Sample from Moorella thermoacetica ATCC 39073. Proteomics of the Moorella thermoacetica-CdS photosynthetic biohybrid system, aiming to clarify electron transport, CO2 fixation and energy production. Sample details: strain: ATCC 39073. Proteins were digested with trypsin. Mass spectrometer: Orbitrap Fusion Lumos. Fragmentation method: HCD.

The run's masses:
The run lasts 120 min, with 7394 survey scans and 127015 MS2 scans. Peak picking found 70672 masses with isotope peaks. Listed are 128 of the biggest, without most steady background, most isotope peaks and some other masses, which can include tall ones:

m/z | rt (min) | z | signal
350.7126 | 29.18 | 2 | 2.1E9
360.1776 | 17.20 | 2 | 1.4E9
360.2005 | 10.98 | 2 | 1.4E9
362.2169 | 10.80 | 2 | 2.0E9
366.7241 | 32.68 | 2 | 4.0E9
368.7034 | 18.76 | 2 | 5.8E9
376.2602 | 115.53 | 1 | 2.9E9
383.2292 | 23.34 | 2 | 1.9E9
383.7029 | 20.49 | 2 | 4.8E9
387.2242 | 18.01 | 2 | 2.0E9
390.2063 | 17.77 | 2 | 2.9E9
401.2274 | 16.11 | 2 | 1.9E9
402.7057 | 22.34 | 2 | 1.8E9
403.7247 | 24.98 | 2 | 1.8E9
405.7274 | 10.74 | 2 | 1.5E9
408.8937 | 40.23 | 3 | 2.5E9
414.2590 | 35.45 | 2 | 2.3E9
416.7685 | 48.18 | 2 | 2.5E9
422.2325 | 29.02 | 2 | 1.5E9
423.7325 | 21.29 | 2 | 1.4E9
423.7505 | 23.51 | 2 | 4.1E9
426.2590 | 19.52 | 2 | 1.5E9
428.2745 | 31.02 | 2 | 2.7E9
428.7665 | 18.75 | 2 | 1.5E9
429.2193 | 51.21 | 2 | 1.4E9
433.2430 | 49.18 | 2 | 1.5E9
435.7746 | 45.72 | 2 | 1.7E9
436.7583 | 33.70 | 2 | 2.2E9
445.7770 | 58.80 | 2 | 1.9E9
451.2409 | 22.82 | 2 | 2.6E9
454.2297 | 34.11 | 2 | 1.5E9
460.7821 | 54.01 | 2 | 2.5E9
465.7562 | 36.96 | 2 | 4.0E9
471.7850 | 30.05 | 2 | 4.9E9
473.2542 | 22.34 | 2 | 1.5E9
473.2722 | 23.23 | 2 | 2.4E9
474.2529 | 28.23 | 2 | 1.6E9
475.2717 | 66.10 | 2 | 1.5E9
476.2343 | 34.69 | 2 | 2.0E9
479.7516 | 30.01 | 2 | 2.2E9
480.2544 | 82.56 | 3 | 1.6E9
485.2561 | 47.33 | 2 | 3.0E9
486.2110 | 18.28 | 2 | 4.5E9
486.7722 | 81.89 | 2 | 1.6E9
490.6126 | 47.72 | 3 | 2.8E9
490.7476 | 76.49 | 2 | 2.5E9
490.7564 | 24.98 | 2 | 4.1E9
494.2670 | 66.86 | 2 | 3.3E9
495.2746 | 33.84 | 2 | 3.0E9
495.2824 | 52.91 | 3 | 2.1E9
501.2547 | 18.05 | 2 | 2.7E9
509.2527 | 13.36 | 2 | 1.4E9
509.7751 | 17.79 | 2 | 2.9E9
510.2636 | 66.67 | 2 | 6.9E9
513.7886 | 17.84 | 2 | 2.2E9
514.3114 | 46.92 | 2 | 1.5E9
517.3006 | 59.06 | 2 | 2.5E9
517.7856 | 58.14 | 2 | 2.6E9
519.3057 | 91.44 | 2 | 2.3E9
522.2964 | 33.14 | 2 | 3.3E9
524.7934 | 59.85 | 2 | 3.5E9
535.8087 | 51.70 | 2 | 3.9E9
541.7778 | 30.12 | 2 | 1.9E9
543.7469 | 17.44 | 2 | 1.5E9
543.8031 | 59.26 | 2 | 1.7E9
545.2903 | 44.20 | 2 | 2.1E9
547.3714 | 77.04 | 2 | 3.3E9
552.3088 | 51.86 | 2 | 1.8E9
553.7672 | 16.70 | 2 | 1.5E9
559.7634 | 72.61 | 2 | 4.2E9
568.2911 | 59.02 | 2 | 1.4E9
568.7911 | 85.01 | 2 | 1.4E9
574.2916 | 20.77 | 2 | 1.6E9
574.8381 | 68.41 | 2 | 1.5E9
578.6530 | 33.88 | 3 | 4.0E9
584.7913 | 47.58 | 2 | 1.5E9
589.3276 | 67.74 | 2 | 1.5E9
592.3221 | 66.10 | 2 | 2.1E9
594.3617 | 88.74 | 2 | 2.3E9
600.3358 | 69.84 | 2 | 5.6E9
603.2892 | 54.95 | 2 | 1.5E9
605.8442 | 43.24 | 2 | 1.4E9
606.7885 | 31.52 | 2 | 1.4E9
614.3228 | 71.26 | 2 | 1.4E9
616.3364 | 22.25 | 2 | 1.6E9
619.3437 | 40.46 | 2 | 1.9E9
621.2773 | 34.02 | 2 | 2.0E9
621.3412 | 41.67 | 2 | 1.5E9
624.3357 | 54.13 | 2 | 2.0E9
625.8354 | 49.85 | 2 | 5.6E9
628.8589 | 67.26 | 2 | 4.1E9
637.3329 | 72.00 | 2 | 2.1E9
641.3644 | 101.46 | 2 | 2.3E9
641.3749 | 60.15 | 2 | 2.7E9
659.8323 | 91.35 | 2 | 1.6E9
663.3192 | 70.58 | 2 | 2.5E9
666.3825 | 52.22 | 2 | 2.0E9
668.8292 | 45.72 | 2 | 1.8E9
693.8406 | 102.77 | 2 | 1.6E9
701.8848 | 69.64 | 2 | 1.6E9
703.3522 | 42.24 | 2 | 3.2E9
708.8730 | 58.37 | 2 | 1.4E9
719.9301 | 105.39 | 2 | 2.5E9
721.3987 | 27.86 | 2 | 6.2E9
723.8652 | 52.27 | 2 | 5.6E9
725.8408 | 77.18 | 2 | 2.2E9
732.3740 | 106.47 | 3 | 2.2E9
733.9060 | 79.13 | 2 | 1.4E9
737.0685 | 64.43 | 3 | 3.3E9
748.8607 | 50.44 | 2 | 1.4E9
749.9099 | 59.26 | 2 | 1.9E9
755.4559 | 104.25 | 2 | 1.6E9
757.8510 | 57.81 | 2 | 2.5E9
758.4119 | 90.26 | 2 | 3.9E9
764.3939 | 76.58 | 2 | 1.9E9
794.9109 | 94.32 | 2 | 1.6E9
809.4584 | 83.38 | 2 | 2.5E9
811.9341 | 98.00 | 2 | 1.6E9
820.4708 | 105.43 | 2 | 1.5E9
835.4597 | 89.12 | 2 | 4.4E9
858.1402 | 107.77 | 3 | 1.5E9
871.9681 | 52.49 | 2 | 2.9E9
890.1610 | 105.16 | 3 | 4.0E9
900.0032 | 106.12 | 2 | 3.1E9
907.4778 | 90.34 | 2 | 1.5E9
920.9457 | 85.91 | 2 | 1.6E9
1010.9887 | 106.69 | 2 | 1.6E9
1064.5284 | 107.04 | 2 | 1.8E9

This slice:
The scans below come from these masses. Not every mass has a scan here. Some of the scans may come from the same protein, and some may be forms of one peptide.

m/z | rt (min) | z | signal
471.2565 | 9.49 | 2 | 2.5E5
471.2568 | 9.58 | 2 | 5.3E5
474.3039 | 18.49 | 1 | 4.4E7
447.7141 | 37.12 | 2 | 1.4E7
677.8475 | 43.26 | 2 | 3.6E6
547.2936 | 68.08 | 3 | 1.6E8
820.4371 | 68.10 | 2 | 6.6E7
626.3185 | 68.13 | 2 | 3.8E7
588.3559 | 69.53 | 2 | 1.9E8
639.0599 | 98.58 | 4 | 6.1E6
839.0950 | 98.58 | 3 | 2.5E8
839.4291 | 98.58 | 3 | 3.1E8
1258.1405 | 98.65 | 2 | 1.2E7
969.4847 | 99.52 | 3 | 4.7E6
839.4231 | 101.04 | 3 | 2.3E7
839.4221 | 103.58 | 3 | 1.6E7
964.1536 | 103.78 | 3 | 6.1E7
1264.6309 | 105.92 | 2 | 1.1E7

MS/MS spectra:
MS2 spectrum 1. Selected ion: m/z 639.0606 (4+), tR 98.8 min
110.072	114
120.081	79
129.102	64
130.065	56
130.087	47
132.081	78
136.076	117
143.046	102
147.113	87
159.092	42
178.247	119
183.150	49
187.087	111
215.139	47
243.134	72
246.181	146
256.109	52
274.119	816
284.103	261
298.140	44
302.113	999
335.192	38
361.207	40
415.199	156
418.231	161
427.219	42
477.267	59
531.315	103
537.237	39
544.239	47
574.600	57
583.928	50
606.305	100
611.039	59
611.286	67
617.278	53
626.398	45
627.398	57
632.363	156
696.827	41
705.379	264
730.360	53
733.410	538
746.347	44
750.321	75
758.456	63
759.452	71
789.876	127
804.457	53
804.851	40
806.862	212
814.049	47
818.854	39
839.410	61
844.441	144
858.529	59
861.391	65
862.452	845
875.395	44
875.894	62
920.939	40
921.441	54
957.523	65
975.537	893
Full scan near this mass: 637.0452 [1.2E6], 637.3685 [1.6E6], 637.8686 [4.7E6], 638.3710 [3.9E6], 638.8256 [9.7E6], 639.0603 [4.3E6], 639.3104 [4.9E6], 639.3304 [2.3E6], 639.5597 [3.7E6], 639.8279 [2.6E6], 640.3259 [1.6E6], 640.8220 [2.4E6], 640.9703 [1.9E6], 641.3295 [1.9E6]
Peak identities: 147.113 y1, 335.192 y3, 477.267 y5, 606.305 y6, 705.379 y7, 804.457 y8, 696.827 y13^2, 789.876 y15^2, 839.410 y16^2, 920.939 y17^2, 814.049 y23^3, 875.395 b16^2, 129.102 y1-H2O, 130.087 y1-NH3, 159.092 y3-H2O^2, 183.150 a2, 110.072 immonium H, 136.076 immonium Y, 875.894 b16^2+i, 921.441 y17^2+i
Hits:
#1 LPSDQTAYVSVDALNHVVEAATSK with a calcium ion in place of two protons (+37.947 Da) (unlocalised) (prob. 75%)
Source protein: Iron-containing alcohol dehydrogenase (Moth_1911, Q2RH78), if the peptide is right

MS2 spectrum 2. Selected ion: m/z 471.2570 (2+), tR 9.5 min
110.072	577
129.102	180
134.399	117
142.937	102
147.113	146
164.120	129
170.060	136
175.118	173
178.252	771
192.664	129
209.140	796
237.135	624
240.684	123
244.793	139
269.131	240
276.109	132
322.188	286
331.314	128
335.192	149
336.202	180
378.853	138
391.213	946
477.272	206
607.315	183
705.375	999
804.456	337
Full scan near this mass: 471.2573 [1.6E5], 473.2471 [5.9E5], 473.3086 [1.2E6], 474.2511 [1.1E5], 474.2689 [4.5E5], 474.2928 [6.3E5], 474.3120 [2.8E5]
Peak identities: 147.113 y1, 335.192 y3, 477.272 y5, 705.375 y7, 804.456 y8, 237.135 b2, 336.202 b3, 607.315 b6, 129.102 y1-H2O, 209.140 a2, 110.072 immonium H
Hits:
#1 HVVEAATSK (prob. 99%)
Source protein: Iron-containing alcohol dehydrogenase (Moth_1911, Q2RH78)

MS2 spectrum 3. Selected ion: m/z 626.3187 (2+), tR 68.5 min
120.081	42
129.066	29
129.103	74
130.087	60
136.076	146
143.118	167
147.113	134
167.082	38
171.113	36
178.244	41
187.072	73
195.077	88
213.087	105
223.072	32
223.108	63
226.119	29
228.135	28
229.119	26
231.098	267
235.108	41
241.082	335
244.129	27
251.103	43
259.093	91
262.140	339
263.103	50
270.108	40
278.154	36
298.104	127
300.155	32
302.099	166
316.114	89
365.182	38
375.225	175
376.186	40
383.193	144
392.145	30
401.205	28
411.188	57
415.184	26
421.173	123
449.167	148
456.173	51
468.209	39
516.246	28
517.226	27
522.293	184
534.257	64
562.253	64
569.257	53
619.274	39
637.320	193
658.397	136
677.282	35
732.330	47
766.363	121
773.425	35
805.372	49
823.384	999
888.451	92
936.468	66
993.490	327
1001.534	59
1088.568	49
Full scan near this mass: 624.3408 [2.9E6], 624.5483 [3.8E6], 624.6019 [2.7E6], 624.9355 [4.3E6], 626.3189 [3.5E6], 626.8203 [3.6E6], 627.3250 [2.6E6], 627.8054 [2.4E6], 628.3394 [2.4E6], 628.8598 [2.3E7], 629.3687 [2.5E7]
Peak identities: 147.113 y1, 658.397 y6, 773.425 y7, 888.451 y8, 1001.534 y9, 1088.568 y10, 251.103 b2, 129.103 y1-H2O, 130.087 y1-NH3, 223.108 a2, 136.076 immonium Y
Hits:
#1 YSIDDPALMVK (prob. 90%)
Source protein: Iron-containing alcohol dehydrogenase (Moth_1911, Q2RH78)

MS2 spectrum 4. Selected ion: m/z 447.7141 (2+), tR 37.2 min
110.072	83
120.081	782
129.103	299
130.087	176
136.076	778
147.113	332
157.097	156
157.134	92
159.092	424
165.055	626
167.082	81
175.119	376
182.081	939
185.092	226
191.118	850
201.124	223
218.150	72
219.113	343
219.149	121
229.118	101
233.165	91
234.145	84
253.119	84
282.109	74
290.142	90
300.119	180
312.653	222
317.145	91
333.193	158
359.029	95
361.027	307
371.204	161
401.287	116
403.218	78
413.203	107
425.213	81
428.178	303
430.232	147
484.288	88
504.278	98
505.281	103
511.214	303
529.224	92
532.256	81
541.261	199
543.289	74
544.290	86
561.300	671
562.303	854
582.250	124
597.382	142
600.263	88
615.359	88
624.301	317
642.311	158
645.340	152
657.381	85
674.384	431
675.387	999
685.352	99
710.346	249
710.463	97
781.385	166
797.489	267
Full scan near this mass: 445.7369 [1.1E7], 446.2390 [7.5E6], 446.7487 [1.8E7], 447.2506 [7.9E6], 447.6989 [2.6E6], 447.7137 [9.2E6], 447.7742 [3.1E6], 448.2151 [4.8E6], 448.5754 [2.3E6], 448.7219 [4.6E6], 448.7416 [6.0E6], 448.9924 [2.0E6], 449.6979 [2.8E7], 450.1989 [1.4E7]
Peak identities: 182.081 y1, 253.119 y2, 413.203 b4, 541.261 b5, 642.311 b6, 624.301 b6-H2O, 136.076 immonium Y
Hits:
#1 LPSDQTAY (prob. 65%)
Source protein: Iron-containing alcohol dehydrogenase (Moth_1911, Q2RH78), if the peptide is right

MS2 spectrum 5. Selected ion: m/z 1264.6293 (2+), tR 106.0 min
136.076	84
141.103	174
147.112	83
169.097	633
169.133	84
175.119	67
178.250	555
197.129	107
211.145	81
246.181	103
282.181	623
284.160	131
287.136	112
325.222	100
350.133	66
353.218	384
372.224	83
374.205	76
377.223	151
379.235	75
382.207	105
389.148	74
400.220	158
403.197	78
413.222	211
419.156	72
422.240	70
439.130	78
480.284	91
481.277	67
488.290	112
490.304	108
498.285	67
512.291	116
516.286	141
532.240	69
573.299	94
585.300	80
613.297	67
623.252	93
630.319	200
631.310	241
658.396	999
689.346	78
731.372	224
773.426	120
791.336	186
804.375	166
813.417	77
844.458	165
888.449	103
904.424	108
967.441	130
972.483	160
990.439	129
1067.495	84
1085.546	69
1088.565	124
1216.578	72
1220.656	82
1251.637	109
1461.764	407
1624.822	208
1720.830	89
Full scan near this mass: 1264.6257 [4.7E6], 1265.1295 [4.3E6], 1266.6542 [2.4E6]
Compared with scan 3, the neutral mass is about 1276.62 Da heavier. Shared peaks include that scan's y1, y6, y7, y8 and y10.
Peak identities: 147.112 y1, 246.181 y2, 377.223 y3, 490.304 y4, 658.396 y6, 773.426 y7, 888.449 y8, 1088.565 y10, 1251.637 y11, 1461.764 y13, 1624.822 y14, 169.097 b2, 282.181 b3, 353.218 b4, 516.286 b5, 631.310 b6, 791.336 b7, 904.424 b8, 1067.495 b9, 613.297 b6-H2O, 141.103 a2, 325.222 a4, 488.290 a5, 211.145 internal-PL, 350.133 internal-AYD, 374.205 internal-IYP, 389.148 internal-DC(cam)I, 413.222 internal-PALM, 439.130 internal-YDC(cam), 512.291 internal-PALMV, 689.346 internal-PLYSID, 136.076 immonium Y
Hits:
#1 PAIAYDC(cam)IYPLYSIDDPALMVK (prob. 99%)
Source protein: Iron-containing alcohol dehydrogenase (Moth_1911, Q2RH78)

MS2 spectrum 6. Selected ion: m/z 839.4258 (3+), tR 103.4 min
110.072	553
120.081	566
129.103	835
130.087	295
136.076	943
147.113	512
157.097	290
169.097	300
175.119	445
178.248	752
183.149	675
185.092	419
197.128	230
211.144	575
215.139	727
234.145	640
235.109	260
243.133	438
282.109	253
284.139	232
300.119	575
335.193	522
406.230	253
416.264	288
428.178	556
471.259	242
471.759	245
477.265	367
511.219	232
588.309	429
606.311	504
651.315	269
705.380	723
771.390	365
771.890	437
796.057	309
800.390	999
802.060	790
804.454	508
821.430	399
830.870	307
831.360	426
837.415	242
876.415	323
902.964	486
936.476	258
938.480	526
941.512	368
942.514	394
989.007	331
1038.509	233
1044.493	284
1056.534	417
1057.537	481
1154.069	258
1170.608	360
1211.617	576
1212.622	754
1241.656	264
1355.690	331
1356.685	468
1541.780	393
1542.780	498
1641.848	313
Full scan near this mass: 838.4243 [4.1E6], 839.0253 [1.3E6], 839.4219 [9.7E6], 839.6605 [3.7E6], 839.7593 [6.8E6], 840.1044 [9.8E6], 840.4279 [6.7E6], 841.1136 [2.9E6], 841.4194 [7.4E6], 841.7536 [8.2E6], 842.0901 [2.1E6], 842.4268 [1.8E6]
Compared with scan 2, the neutral mass is about 1574.76 Da heavier. Recurring here: that scan's y1, y3, y5, y7 and y8.
Peak identities: 147.113 y1, 234.145 y2, 335.193 y3, 406.230 y4, 477.265 y5, 606.311 y6, 705.380 y7, 804.454 y8, 941.512 y9, 471.259 y9^2, 1056.534 y10, 1355.690 y13, 1541.780 y15, 771.390 y15^2, 211.144 b2, 876.415 b8, 129.103 y1-H2O, 130.087 y1-NH3, 1044.493 b10-H2O, 183.149 a2, 282.109 internal-PSD-H2O, 300.119 internal-PSD, 428.178 internal-PSDQ, 110.072 immonium H, 136.076 immonium Y, 471.759 y9^2+i, 771.890 y15^2+i, 942.514 y9+i, 1057.537 y10+i, 1356.685 y13+i, 1542.780 y15+i
Hits:
#1 LPSDQTAYVSVDALN(deam)HVVEAATSK (prob. 99%)
Source protein: Iron-containing alcohol dehydrogenase (Moth_1911, Q2RH78)

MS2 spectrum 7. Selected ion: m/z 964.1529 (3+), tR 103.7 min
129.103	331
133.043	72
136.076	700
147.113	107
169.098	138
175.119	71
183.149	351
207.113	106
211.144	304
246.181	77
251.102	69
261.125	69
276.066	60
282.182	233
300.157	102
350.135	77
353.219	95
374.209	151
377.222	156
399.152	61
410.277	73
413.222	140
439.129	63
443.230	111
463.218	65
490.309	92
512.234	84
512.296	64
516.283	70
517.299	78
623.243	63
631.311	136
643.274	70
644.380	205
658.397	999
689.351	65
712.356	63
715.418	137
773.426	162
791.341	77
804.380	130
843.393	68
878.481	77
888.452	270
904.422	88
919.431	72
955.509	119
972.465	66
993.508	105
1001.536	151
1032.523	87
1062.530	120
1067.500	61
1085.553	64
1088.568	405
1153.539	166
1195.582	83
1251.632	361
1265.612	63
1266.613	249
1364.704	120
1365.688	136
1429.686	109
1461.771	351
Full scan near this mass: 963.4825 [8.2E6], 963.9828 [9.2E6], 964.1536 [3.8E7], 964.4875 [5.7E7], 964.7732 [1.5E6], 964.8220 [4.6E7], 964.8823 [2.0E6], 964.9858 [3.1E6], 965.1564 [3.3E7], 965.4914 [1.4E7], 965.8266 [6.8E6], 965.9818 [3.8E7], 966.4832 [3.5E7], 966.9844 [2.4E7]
Compared with scan 5, the neutral mass is about 362.19 Da heavier. Recurring here: that scan's y3, y4, y6, y7, y8, y10, y11 and y13. Shifted by that mass: that scan's b3 to 644.380 (b6 here), b4 to 715.418 (b7 here), b5 to 878.481 (b8 here), b6 to 993.508 (b9 here), b7 to 1153.539 (b10 here).
Peak identities: 147.113 y1, 246.181 y2, 377.222 y3, 490.309 y4, 658.397 y6, 773.426 y7, 888.452 y8, 1001.536 y9, 1088.568 y10, 1251.632 y11, 1461.771 y13, 644.380 b6, 715.418 b7, 878.481 b8, 993.508 b9, 1153.539 b10, 1266.613 b11, 1429.686 b12, 129.103 y1-H2O, 443.230 b4-NH3, 207.113 a2, 169.098 internal-PA, 183.149 internal-PL-CO, 211.144 internal-PL, 251.102 internal-YS, 261.125 internal-YP, 276.066 internal-DC(cam), 282.182 internal-PAI, 350.135 internal-AYD, 353.219 internal-PAIA, 374.209 internal-IYP, 399.152 internal-DDPA, 410.277 internal-KPAI, 413.222 internal-PALM, 439.129 internal-YDC(cam), 463.218 internal-IAYD, 516.283 internal-PAIAY, 631.311 internal-PAIAYD, 689.351 internal-PLYSID, 133.043 immonium C(cam), 136.076 immonium Y
Hits:
#1 AYKPAIAYDC(cam)IYPLYSIDDPALMVK (prob. 99%)
Source protein: Iron-containing alcohol dehydrogenase (Moth_1911, Q2RH78)

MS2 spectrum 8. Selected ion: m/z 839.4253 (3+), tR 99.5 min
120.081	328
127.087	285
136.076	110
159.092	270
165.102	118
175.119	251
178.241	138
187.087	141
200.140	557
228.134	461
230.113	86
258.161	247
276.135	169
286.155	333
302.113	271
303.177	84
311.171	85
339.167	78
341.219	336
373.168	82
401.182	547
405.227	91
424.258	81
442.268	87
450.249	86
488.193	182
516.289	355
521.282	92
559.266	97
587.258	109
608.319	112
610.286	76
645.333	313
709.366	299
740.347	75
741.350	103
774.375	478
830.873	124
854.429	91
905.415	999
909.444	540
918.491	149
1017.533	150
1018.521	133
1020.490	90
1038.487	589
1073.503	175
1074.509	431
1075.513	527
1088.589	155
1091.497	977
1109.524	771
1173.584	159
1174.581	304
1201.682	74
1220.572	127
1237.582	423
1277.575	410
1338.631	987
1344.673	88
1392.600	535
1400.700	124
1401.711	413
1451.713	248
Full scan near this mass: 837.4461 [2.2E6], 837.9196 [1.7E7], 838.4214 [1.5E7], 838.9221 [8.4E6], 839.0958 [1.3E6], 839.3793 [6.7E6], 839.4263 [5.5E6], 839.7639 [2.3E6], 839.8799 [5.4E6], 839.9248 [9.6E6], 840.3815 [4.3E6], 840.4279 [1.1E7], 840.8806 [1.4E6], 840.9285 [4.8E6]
Peak identities: no assignments
Hits: no reliable match

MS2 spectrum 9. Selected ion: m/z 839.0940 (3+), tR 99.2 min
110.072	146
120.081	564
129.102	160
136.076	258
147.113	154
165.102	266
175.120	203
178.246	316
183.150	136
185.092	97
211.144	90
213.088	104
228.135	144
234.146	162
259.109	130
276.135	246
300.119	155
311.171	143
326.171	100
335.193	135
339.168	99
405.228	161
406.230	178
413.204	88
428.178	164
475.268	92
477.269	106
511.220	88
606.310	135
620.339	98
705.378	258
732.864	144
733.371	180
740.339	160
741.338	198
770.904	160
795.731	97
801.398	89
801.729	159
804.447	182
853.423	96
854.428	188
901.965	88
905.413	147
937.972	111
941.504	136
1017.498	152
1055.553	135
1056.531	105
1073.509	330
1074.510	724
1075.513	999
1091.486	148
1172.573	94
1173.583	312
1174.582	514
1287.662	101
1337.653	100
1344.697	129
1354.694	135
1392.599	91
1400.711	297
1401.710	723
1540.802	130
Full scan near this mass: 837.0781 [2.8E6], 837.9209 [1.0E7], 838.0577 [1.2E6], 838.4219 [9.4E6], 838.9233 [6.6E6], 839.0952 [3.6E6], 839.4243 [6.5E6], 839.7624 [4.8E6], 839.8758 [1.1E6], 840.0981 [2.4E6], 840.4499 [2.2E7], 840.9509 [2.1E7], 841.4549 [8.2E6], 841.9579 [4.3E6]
Relative to scan 6, this peptide measures about 1.00 Da lighter. The peaks in common include scan 6's y2, y3, y4, y5, y6, y7, y8 and y9. Shifted by that mass, divided by the ion's charge: scan 6's y10 to 1055.553, y13 to 1354.694, y15 to 1540.802, y15^2 to 770.904.
Peak identities: 147.113 y1, 234.146 y2, 335.193 y3, 406.230 y4, 477.269 y5, 606.310 y6, 705.378 y7, 804.447 y8, 941.504 y9, 1055.553 y10, 620.339 y12^2, 1354.694 y13, 1540.802 y15, 770.904 y15^2, 901.965 y17^2, 801.398 y23^3, 211.144 b2, 413.204 b4, 129.102 y1-H2O, 183.150 a2, 300.119 internal-PSD, 428.178 internal-PSDQ, 110.072 immonium H, 136.076 immonium Y, 801.729 y23^3+i
Hits:
#1 LPSDQTAYVSVDALNHVVEAATSK (prob. 99%)
Source protein: Iron-containing alcohol dehydrogenase (Moth_1911, Q2RH78)
Likely also present: FQGGLVGYLGYDMVR, charge 2, m/z 837.92; its peaks: 175.120 y1, 276.135 b2, 405.228 y3, 740.339 y6, 853.423 y7, 1073.509 y9, 1172.573 y10

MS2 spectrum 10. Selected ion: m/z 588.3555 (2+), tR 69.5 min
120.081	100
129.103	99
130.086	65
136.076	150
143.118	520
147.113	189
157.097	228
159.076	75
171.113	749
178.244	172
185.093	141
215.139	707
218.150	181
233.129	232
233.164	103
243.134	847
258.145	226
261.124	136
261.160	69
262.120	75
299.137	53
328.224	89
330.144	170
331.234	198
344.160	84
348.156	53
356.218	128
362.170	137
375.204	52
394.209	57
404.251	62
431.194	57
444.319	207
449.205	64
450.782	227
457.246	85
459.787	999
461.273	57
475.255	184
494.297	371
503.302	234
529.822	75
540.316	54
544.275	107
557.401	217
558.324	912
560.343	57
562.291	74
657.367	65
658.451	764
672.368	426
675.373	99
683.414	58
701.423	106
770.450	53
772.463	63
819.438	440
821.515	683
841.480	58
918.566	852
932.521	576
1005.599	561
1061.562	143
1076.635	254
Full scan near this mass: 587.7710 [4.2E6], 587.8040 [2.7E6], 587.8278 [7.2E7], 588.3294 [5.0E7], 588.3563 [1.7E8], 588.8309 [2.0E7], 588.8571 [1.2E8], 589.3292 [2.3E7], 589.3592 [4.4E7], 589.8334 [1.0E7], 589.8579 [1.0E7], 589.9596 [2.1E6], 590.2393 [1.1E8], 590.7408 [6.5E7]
Peak identities: 147.113 y1, 218.150 y2, 331.234 y3, 444.319 y4, 557.401 y5, 658.451 y6, 821.515 y7, 918.566 y8, 459.787 y8^2, 1005.599 y9, 503.302 y9^2, 1076.635 y10, 171.113 b2, 258.145 b3, 129.103 y1-H2O, 130.086 y1-NH3, 450.782 y8-H2O^2, 494.297 y9-H2O^2, 143.118 a2, 157.097 internal-SP-CO, 159.076 internal-AS, 185.093 internal-SP, 215.139 internal-TI, 233.129 internal-PY-CO, 261.124 internal-PY, 328.224 internal-TII, 330.144 internal-SPY-H2O, 344.160 internal-PYT-H2O, 348.156 internal-SPY, 362.170 internal-PYT, 449.205 internal-SPYT, 475.255 internal-PYTI, 701.423 internal-PYTIIL, 136.076 immonium Y
Hits:
#1 VASPYTIILAK (prob. 99%)
Source protein: Iron-containing alcohol dehydrogenase (Moth_1911, Q2RH78)
Likely also present: LELFNPGGSIK, charge 2, m/z 587.83; its peaks: 243.134 b2, 356.218 b3, 404.251 y4, 461.273 y5, 558.324 y6, 672.368 y7, 819.438 y8, 932.521 y9, 1061.562 y10

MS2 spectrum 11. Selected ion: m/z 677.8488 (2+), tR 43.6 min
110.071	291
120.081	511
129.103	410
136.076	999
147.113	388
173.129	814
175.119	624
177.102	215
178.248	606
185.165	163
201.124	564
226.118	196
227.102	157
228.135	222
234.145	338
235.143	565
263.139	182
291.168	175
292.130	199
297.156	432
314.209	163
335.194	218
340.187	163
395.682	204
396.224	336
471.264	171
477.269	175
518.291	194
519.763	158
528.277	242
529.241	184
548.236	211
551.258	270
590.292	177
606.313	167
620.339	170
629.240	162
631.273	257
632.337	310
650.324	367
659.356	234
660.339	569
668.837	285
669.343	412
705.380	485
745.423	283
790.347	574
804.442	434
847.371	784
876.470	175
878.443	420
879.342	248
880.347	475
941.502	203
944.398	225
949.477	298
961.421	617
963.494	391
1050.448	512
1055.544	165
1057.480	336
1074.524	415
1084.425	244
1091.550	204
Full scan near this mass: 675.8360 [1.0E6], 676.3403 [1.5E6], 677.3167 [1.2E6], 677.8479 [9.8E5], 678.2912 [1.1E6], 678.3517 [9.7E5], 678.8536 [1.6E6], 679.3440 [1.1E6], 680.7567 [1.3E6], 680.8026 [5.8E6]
Compared with scan 2, the neutral mass is about 413.18 Da heavier. Shared peaks include scan 2's y1, y3, y5, y7 and y8. Moved by the same mass: scan 2's b2 to 650.324 (b6 here).
Peak identities: 147.113 y1, 234.145 y2, 335.194 y3, 477.269 y5, 606.313 y6, 705.380 y7, 804.442 y8, 941.502 y9, 471.264 y9^2, 1055.544 y10, 528.277 y10^2, 620.339 y12^2, 551.258 b5, 650.324 b6, 878.443 b8, 949.477 b9, 129.103 y1-H2O, 519.763 y10-NH3^2, 668.837 precursor-H2O^2, 669.343 precursor-NH3^2, 110.071 immonium H
Hits:
#1 DALNHVVEAATSK (prob. 99%)
Source protein: Iron-containing alcohol dehydrogenase (Moth_1911, Q2RH78)

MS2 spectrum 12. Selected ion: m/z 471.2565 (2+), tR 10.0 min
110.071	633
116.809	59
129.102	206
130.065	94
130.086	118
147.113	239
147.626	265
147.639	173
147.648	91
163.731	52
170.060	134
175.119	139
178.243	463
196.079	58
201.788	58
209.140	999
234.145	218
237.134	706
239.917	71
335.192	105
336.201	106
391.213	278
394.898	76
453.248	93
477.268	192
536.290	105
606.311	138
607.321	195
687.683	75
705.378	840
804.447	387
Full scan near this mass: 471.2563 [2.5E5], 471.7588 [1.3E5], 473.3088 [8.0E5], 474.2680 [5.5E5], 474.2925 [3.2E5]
The same precursor as scan 2 and at about the same time. The peaks in common include that scan's b2, b3, b6, y1, y3, y5, y7 and y8.
Peak identities: 147.113 y1, 234.145 y2, 335.192 y3, 477.268 y5, 606.311 y6, 705.378 y7, 804.447 y8, 237.134 b2, 336.201 b3, 607.321 b6, 129.102 y1-H2O, 130.086 y1-NH3, 209.140 a2, 110.071 immonium H
Hits:
#1 HVVEAATSK (prob. 99%)
Source protein: Iron-containing alcohol dehydrogenase (Moth_1911, Q2RH78)

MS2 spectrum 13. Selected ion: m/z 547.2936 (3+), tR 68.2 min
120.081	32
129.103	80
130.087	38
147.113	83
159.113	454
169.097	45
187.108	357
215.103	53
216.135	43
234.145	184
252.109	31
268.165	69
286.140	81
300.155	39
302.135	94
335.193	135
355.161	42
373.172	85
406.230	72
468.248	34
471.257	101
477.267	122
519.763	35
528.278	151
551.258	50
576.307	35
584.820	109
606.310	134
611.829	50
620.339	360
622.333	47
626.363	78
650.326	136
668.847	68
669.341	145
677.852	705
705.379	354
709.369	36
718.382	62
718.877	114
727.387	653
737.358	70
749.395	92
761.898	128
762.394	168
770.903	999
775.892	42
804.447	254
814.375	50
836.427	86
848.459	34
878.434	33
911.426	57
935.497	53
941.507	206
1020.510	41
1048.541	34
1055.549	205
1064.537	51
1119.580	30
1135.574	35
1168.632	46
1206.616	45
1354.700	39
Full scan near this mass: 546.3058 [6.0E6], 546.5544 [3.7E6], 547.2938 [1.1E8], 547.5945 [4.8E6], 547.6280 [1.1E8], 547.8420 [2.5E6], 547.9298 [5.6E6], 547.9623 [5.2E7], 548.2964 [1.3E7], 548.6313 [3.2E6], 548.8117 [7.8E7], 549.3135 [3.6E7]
Compared with scan 11, the neutral mass is about 285.18 Da heavier. Shared peaks include scan 11's y6, y7, y8, y9, y9^2, y10, y10^2 and y12^2. Moved by the same mass: scan 11's b5 to 836.427 (b8 here), b6 to 935.497 (b9 here).
Peak identities: 147.113 y1, 234.145 y2, 335.193 y3, 406.230 y4, 477.267 y5, 606.310 y6, 705.379 y7, 804.447 y8, 941.507 y9, 471.257 y9^2, 1055.549 y10, 528.278 y10^2, 1168.632 y11, 584.820 y11^2, 620.339 y12^2, 1354.700 y13, 677.852 y13^2, 727.387 y14^2, 770.903 y15^2, 187.108 b2, 836.427 b8, 935.497 b9, 468.248 b9^2, 129.103 y1-H2O, 130.087 y1-NH3, 216.135 y2-H2O, 519.763 y10-NH3^2, 576.307 y11-NH3^2, 611.829 y12-NH3^2, 668.847 y13-H2O^2, 669.341 y13-NH3^2, 718.382 y14-H2O^2, 718.877 y14-NH3^2, 761.898 y15-H2O^2, 762.394 y15-NH3^2, 169.097 b2-H2O, 268.165 b3-H2O, 159.113 a2, 215.103 internal-VD, 252.109 internal-NH, 286.140 internal-VDA, 300.155 internal-DAL, 302.135 internal-SVD, 373.172 internal-SVDA
Hits:
#1 VSVDALNHVVEAATSK (prob. 99%)
Source protein: Iron-containing alcohol dehydrogenase (Moth_1911, Q2RH78)

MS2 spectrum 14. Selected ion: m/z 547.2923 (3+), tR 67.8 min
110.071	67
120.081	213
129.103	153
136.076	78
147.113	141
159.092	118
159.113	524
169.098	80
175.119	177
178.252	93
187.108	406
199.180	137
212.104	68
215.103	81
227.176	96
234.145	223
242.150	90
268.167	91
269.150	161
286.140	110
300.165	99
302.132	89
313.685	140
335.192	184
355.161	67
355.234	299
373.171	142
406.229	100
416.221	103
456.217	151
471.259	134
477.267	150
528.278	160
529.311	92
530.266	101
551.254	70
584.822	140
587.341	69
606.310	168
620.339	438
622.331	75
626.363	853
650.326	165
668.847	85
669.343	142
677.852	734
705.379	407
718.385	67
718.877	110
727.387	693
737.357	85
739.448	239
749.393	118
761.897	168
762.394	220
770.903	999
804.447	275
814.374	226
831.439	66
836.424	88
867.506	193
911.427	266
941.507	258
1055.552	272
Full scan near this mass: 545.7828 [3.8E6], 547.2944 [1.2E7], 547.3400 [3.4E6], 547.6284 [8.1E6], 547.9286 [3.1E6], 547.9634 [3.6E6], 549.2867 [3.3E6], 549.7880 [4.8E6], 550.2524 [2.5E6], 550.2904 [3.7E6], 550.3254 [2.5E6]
Same precursor as scan 13 and at about the same time. Recurring here: that scan's y9^2, y10, y10^2, y11^2, y12^2, y13^2, y14^2 and y15^2.
Peak identities: 147.113 y1, 234.145 y2, 335.192 y3, 406.229 y4, 477.267 y5, 606.310 y6, 705.379 y7, 804.447 y8, 941.507 y9, 471.259 y9^2, 1055.552 y10, 528.278 y10^2, 584.822 y11^2, 620.339 y12^2, 677.852 y13^2, 727.387 y14^2, 770.903 y15^2, 187.108 b2, 836.424 b8, 129.103 y1-H2O, 668.847 y13-H2O^2, 669.343 y13-NH3^2, 718.385 y14-H2O^2, 718.877 y14-NH3^2, 761.897 y15-H2O^2, 762.394 y15-NH3^2, 169.098 b2-H2O, 268.167 b3-H2O, 159.113 a2, 215.103 internal-VD, 286.140 internal-VDA, 373.171 internal-SVDA, 110.071 immonium H
Hits:
#1 VSVDALNHVVEAATSK (prob. 99%)
Source protein: Iron-containing alcohol dehydrogenase (Moth_1911, Q2RH78)

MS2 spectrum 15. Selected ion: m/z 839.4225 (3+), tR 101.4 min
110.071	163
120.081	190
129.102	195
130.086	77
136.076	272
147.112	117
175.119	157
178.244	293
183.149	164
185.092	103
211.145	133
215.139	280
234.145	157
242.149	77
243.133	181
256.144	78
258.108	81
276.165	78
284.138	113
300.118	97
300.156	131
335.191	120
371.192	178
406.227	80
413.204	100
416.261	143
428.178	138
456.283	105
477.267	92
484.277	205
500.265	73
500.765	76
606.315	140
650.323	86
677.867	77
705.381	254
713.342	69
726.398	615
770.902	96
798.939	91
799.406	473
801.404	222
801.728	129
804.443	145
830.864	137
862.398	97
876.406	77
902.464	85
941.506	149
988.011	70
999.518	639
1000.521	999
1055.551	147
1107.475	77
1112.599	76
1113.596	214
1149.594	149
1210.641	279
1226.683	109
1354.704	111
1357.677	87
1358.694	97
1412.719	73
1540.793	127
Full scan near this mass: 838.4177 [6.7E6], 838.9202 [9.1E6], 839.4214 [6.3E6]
Peak identities: 147.112 y1, 234.145 y2, 335.191 y3, 406.227 y4, 477.267 y5, 606.315 y6, 705.381 y7, 804.443 y8, 941.506 y9, 1055.551 y10, 1354.704 y13, 1540.793 y15, 770.902 y15^2, 988.011 y19^2, 801.404 y23^3, 211.145 b2, 413.204 b4, 713.342 b7, 876.406 b8, 129.102 y1-H2O, 130.086 y1-NH3, 183.149 a2, 300.118 internal-PSD, 300.156 internal-DAL, 371.192 internal-VEAA, 428.178 internal-PSDQ, 110.071 immonium H, 136.076 immonium Y
Hits:
#1 LPSDQTAYVSVDALNHVVEAATSK via the M+1 peak (prob. 75%)
#2 LPSDQ(deam)TAYVSVDALNHVVEAATSK (prob. 10%)
The extra dalton could be deamidation or an isotope peak.
Source protein: Iron-containing alcohol dehydrogenase (Moth_1911, Q2RH78)

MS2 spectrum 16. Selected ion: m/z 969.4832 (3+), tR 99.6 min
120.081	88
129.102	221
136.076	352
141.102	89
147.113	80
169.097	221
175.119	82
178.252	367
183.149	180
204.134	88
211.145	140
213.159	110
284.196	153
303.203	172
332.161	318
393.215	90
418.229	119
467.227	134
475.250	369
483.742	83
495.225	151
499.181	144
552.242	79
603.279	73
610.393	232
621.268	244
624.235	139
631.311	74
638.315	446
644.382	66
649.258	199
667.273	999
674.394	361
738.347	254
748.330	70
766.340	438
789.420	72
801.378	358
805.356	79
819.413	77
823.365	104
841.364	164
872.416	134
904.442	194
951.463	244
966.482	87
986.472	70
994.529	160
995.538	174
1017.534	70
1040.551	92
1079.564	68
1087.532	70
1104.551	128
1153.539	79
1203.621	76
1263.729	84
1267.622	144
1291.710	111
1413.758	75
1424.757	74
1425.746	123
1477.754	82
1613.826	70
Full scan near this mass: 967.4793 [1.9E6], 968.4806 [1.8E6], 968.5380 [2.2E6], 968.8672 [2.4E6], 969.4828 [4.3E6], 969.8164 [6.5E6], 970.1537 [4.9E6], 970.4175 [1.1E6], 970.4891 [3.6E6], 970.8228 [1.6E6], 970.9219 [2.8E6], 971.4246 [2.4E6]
Compared with scan 7, this peptide measures about 15.99 Da heavier. Recurring here: scan 7's b6, b10 and y1. Shifted by that mass: scan 7's y3 to 393.215, y6 to 674.394, y7 to 789.420, y8 to 904.442, y9 to 1017.534.
Peak identities: 147.113 y1, 393.215 y3, 674.394 y6, 789.420 y7, 904.442 y8, 1017.534 y9, 1104.551 y10, 1267.622 y11, 1477.754 y13, 644.382 b6, 1153.539 b10, 129.102 y1-H2O, 610.393 y6-CH4SO, 1087.532 y10-NH3, 1203.621 y11-CH4SO, 1413.758 y13-CH4SO, 136.076 immonium Y
Hits:
#1 AYKPAIAYDC(cam)IYPLYSIDDPALM(ox)VK (prob. 90%)
Source protein: Iron-containing alcohol dehydrogenase (Moth_1911, Q2RH78)

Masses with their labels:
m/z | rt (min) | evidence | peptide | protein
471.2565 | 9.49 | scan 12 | HVVEAATSK | Iron-containing alcohol dehydrogenase (Q2RH78)
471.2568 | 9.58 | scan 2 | HVVEAATSK | Iron-containing alcohol dehydrogenase (Q2RH78)
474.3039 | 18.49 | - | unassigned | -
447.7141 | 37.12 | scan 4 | LPSDQTAY (uncertain) | Iron-containing alcohol dehydrogenase (Q2RH78), if the peptide is right
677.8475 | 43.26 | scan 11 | DALNHVVEAATSK | Iron-containing alcohol dehydrogenase (Q2RH78)
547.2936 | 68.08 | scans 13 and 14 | VSVDALNHVVEAATSK | Iron-containing alcohol dehydrogenase (Q2RH78)
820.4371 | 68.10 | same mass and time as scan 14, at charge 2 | VSVDALNHVVEAATSK | Iron-containing alcohol dehydrogenase (Q2RH78)
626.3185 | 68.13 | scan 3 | YSIDDPALMVK | Iron-containing alcohol dehydrogenase (Q2RH78)
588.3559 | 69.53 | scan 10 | VASPYTIILAK | Iron-containing alcohol dehydrogenase (Q2RH78)
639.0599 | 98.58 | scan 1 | LPSDQTAYVSVDALNHVVEAATSK plus a calcium ion in place of two protons (+37.947 Da), site not determined (uncertain) | Iron-containing alcohol dehydrogenase (Q2RH78), if the peptide is right
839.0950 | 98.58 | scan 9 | LPSDQTAYVSVDALNHVVEAATSK | Iron-containing alcohol dehydrogenase (Q2RH78)
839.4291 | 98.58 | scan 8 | unassigned | -
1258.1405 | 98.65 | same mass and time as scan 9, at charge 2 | LPSDQTAYVSVDALNHVVEAATSK | Iron-containing alcohol dehydrogenase (Q2RH78)
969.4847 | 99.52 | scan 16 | AYKPAIAYDC(cam)IYPLYSIDDPALM(ox)VK | Iron-containing alcohol dehydrogenase (Q2RH78)
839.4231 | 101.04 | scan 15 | LPSDQTAYVSVDALNHVVEAATSK via the M+1 peak (uncertain) | Iron-containing alcohol dehydrogenase (Q2RH78)
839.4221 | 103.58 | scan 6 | LPSDQTAYVSVDALN(deam)HVVEAATSK | Iron-containing alcohol dehydrogenase (Q2RH78)
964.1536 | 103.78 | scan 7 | AYKPAIAYDC(cam)IYPLYSIDDPALMVK | Iron-containing alcohol dehydrogenase (Q2RH78)
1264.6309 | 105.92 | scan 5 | PAIAYDC(cam)IYPLYSIDDPALMVK | Iron-containing alcohol dehydrogenase (Q2RH78)

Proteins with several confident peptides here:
- Scans 2, 3, 5, 6, 7, 9, 10, 11, 12, 13, 14, 15 and 16: 8 peptides of Iron-containing alcohol dehydrogenase (Moth_1911, Q2RH78). These scans cover residues 171-230 of its 399 residues. Scans 1 and 4 may belong here too.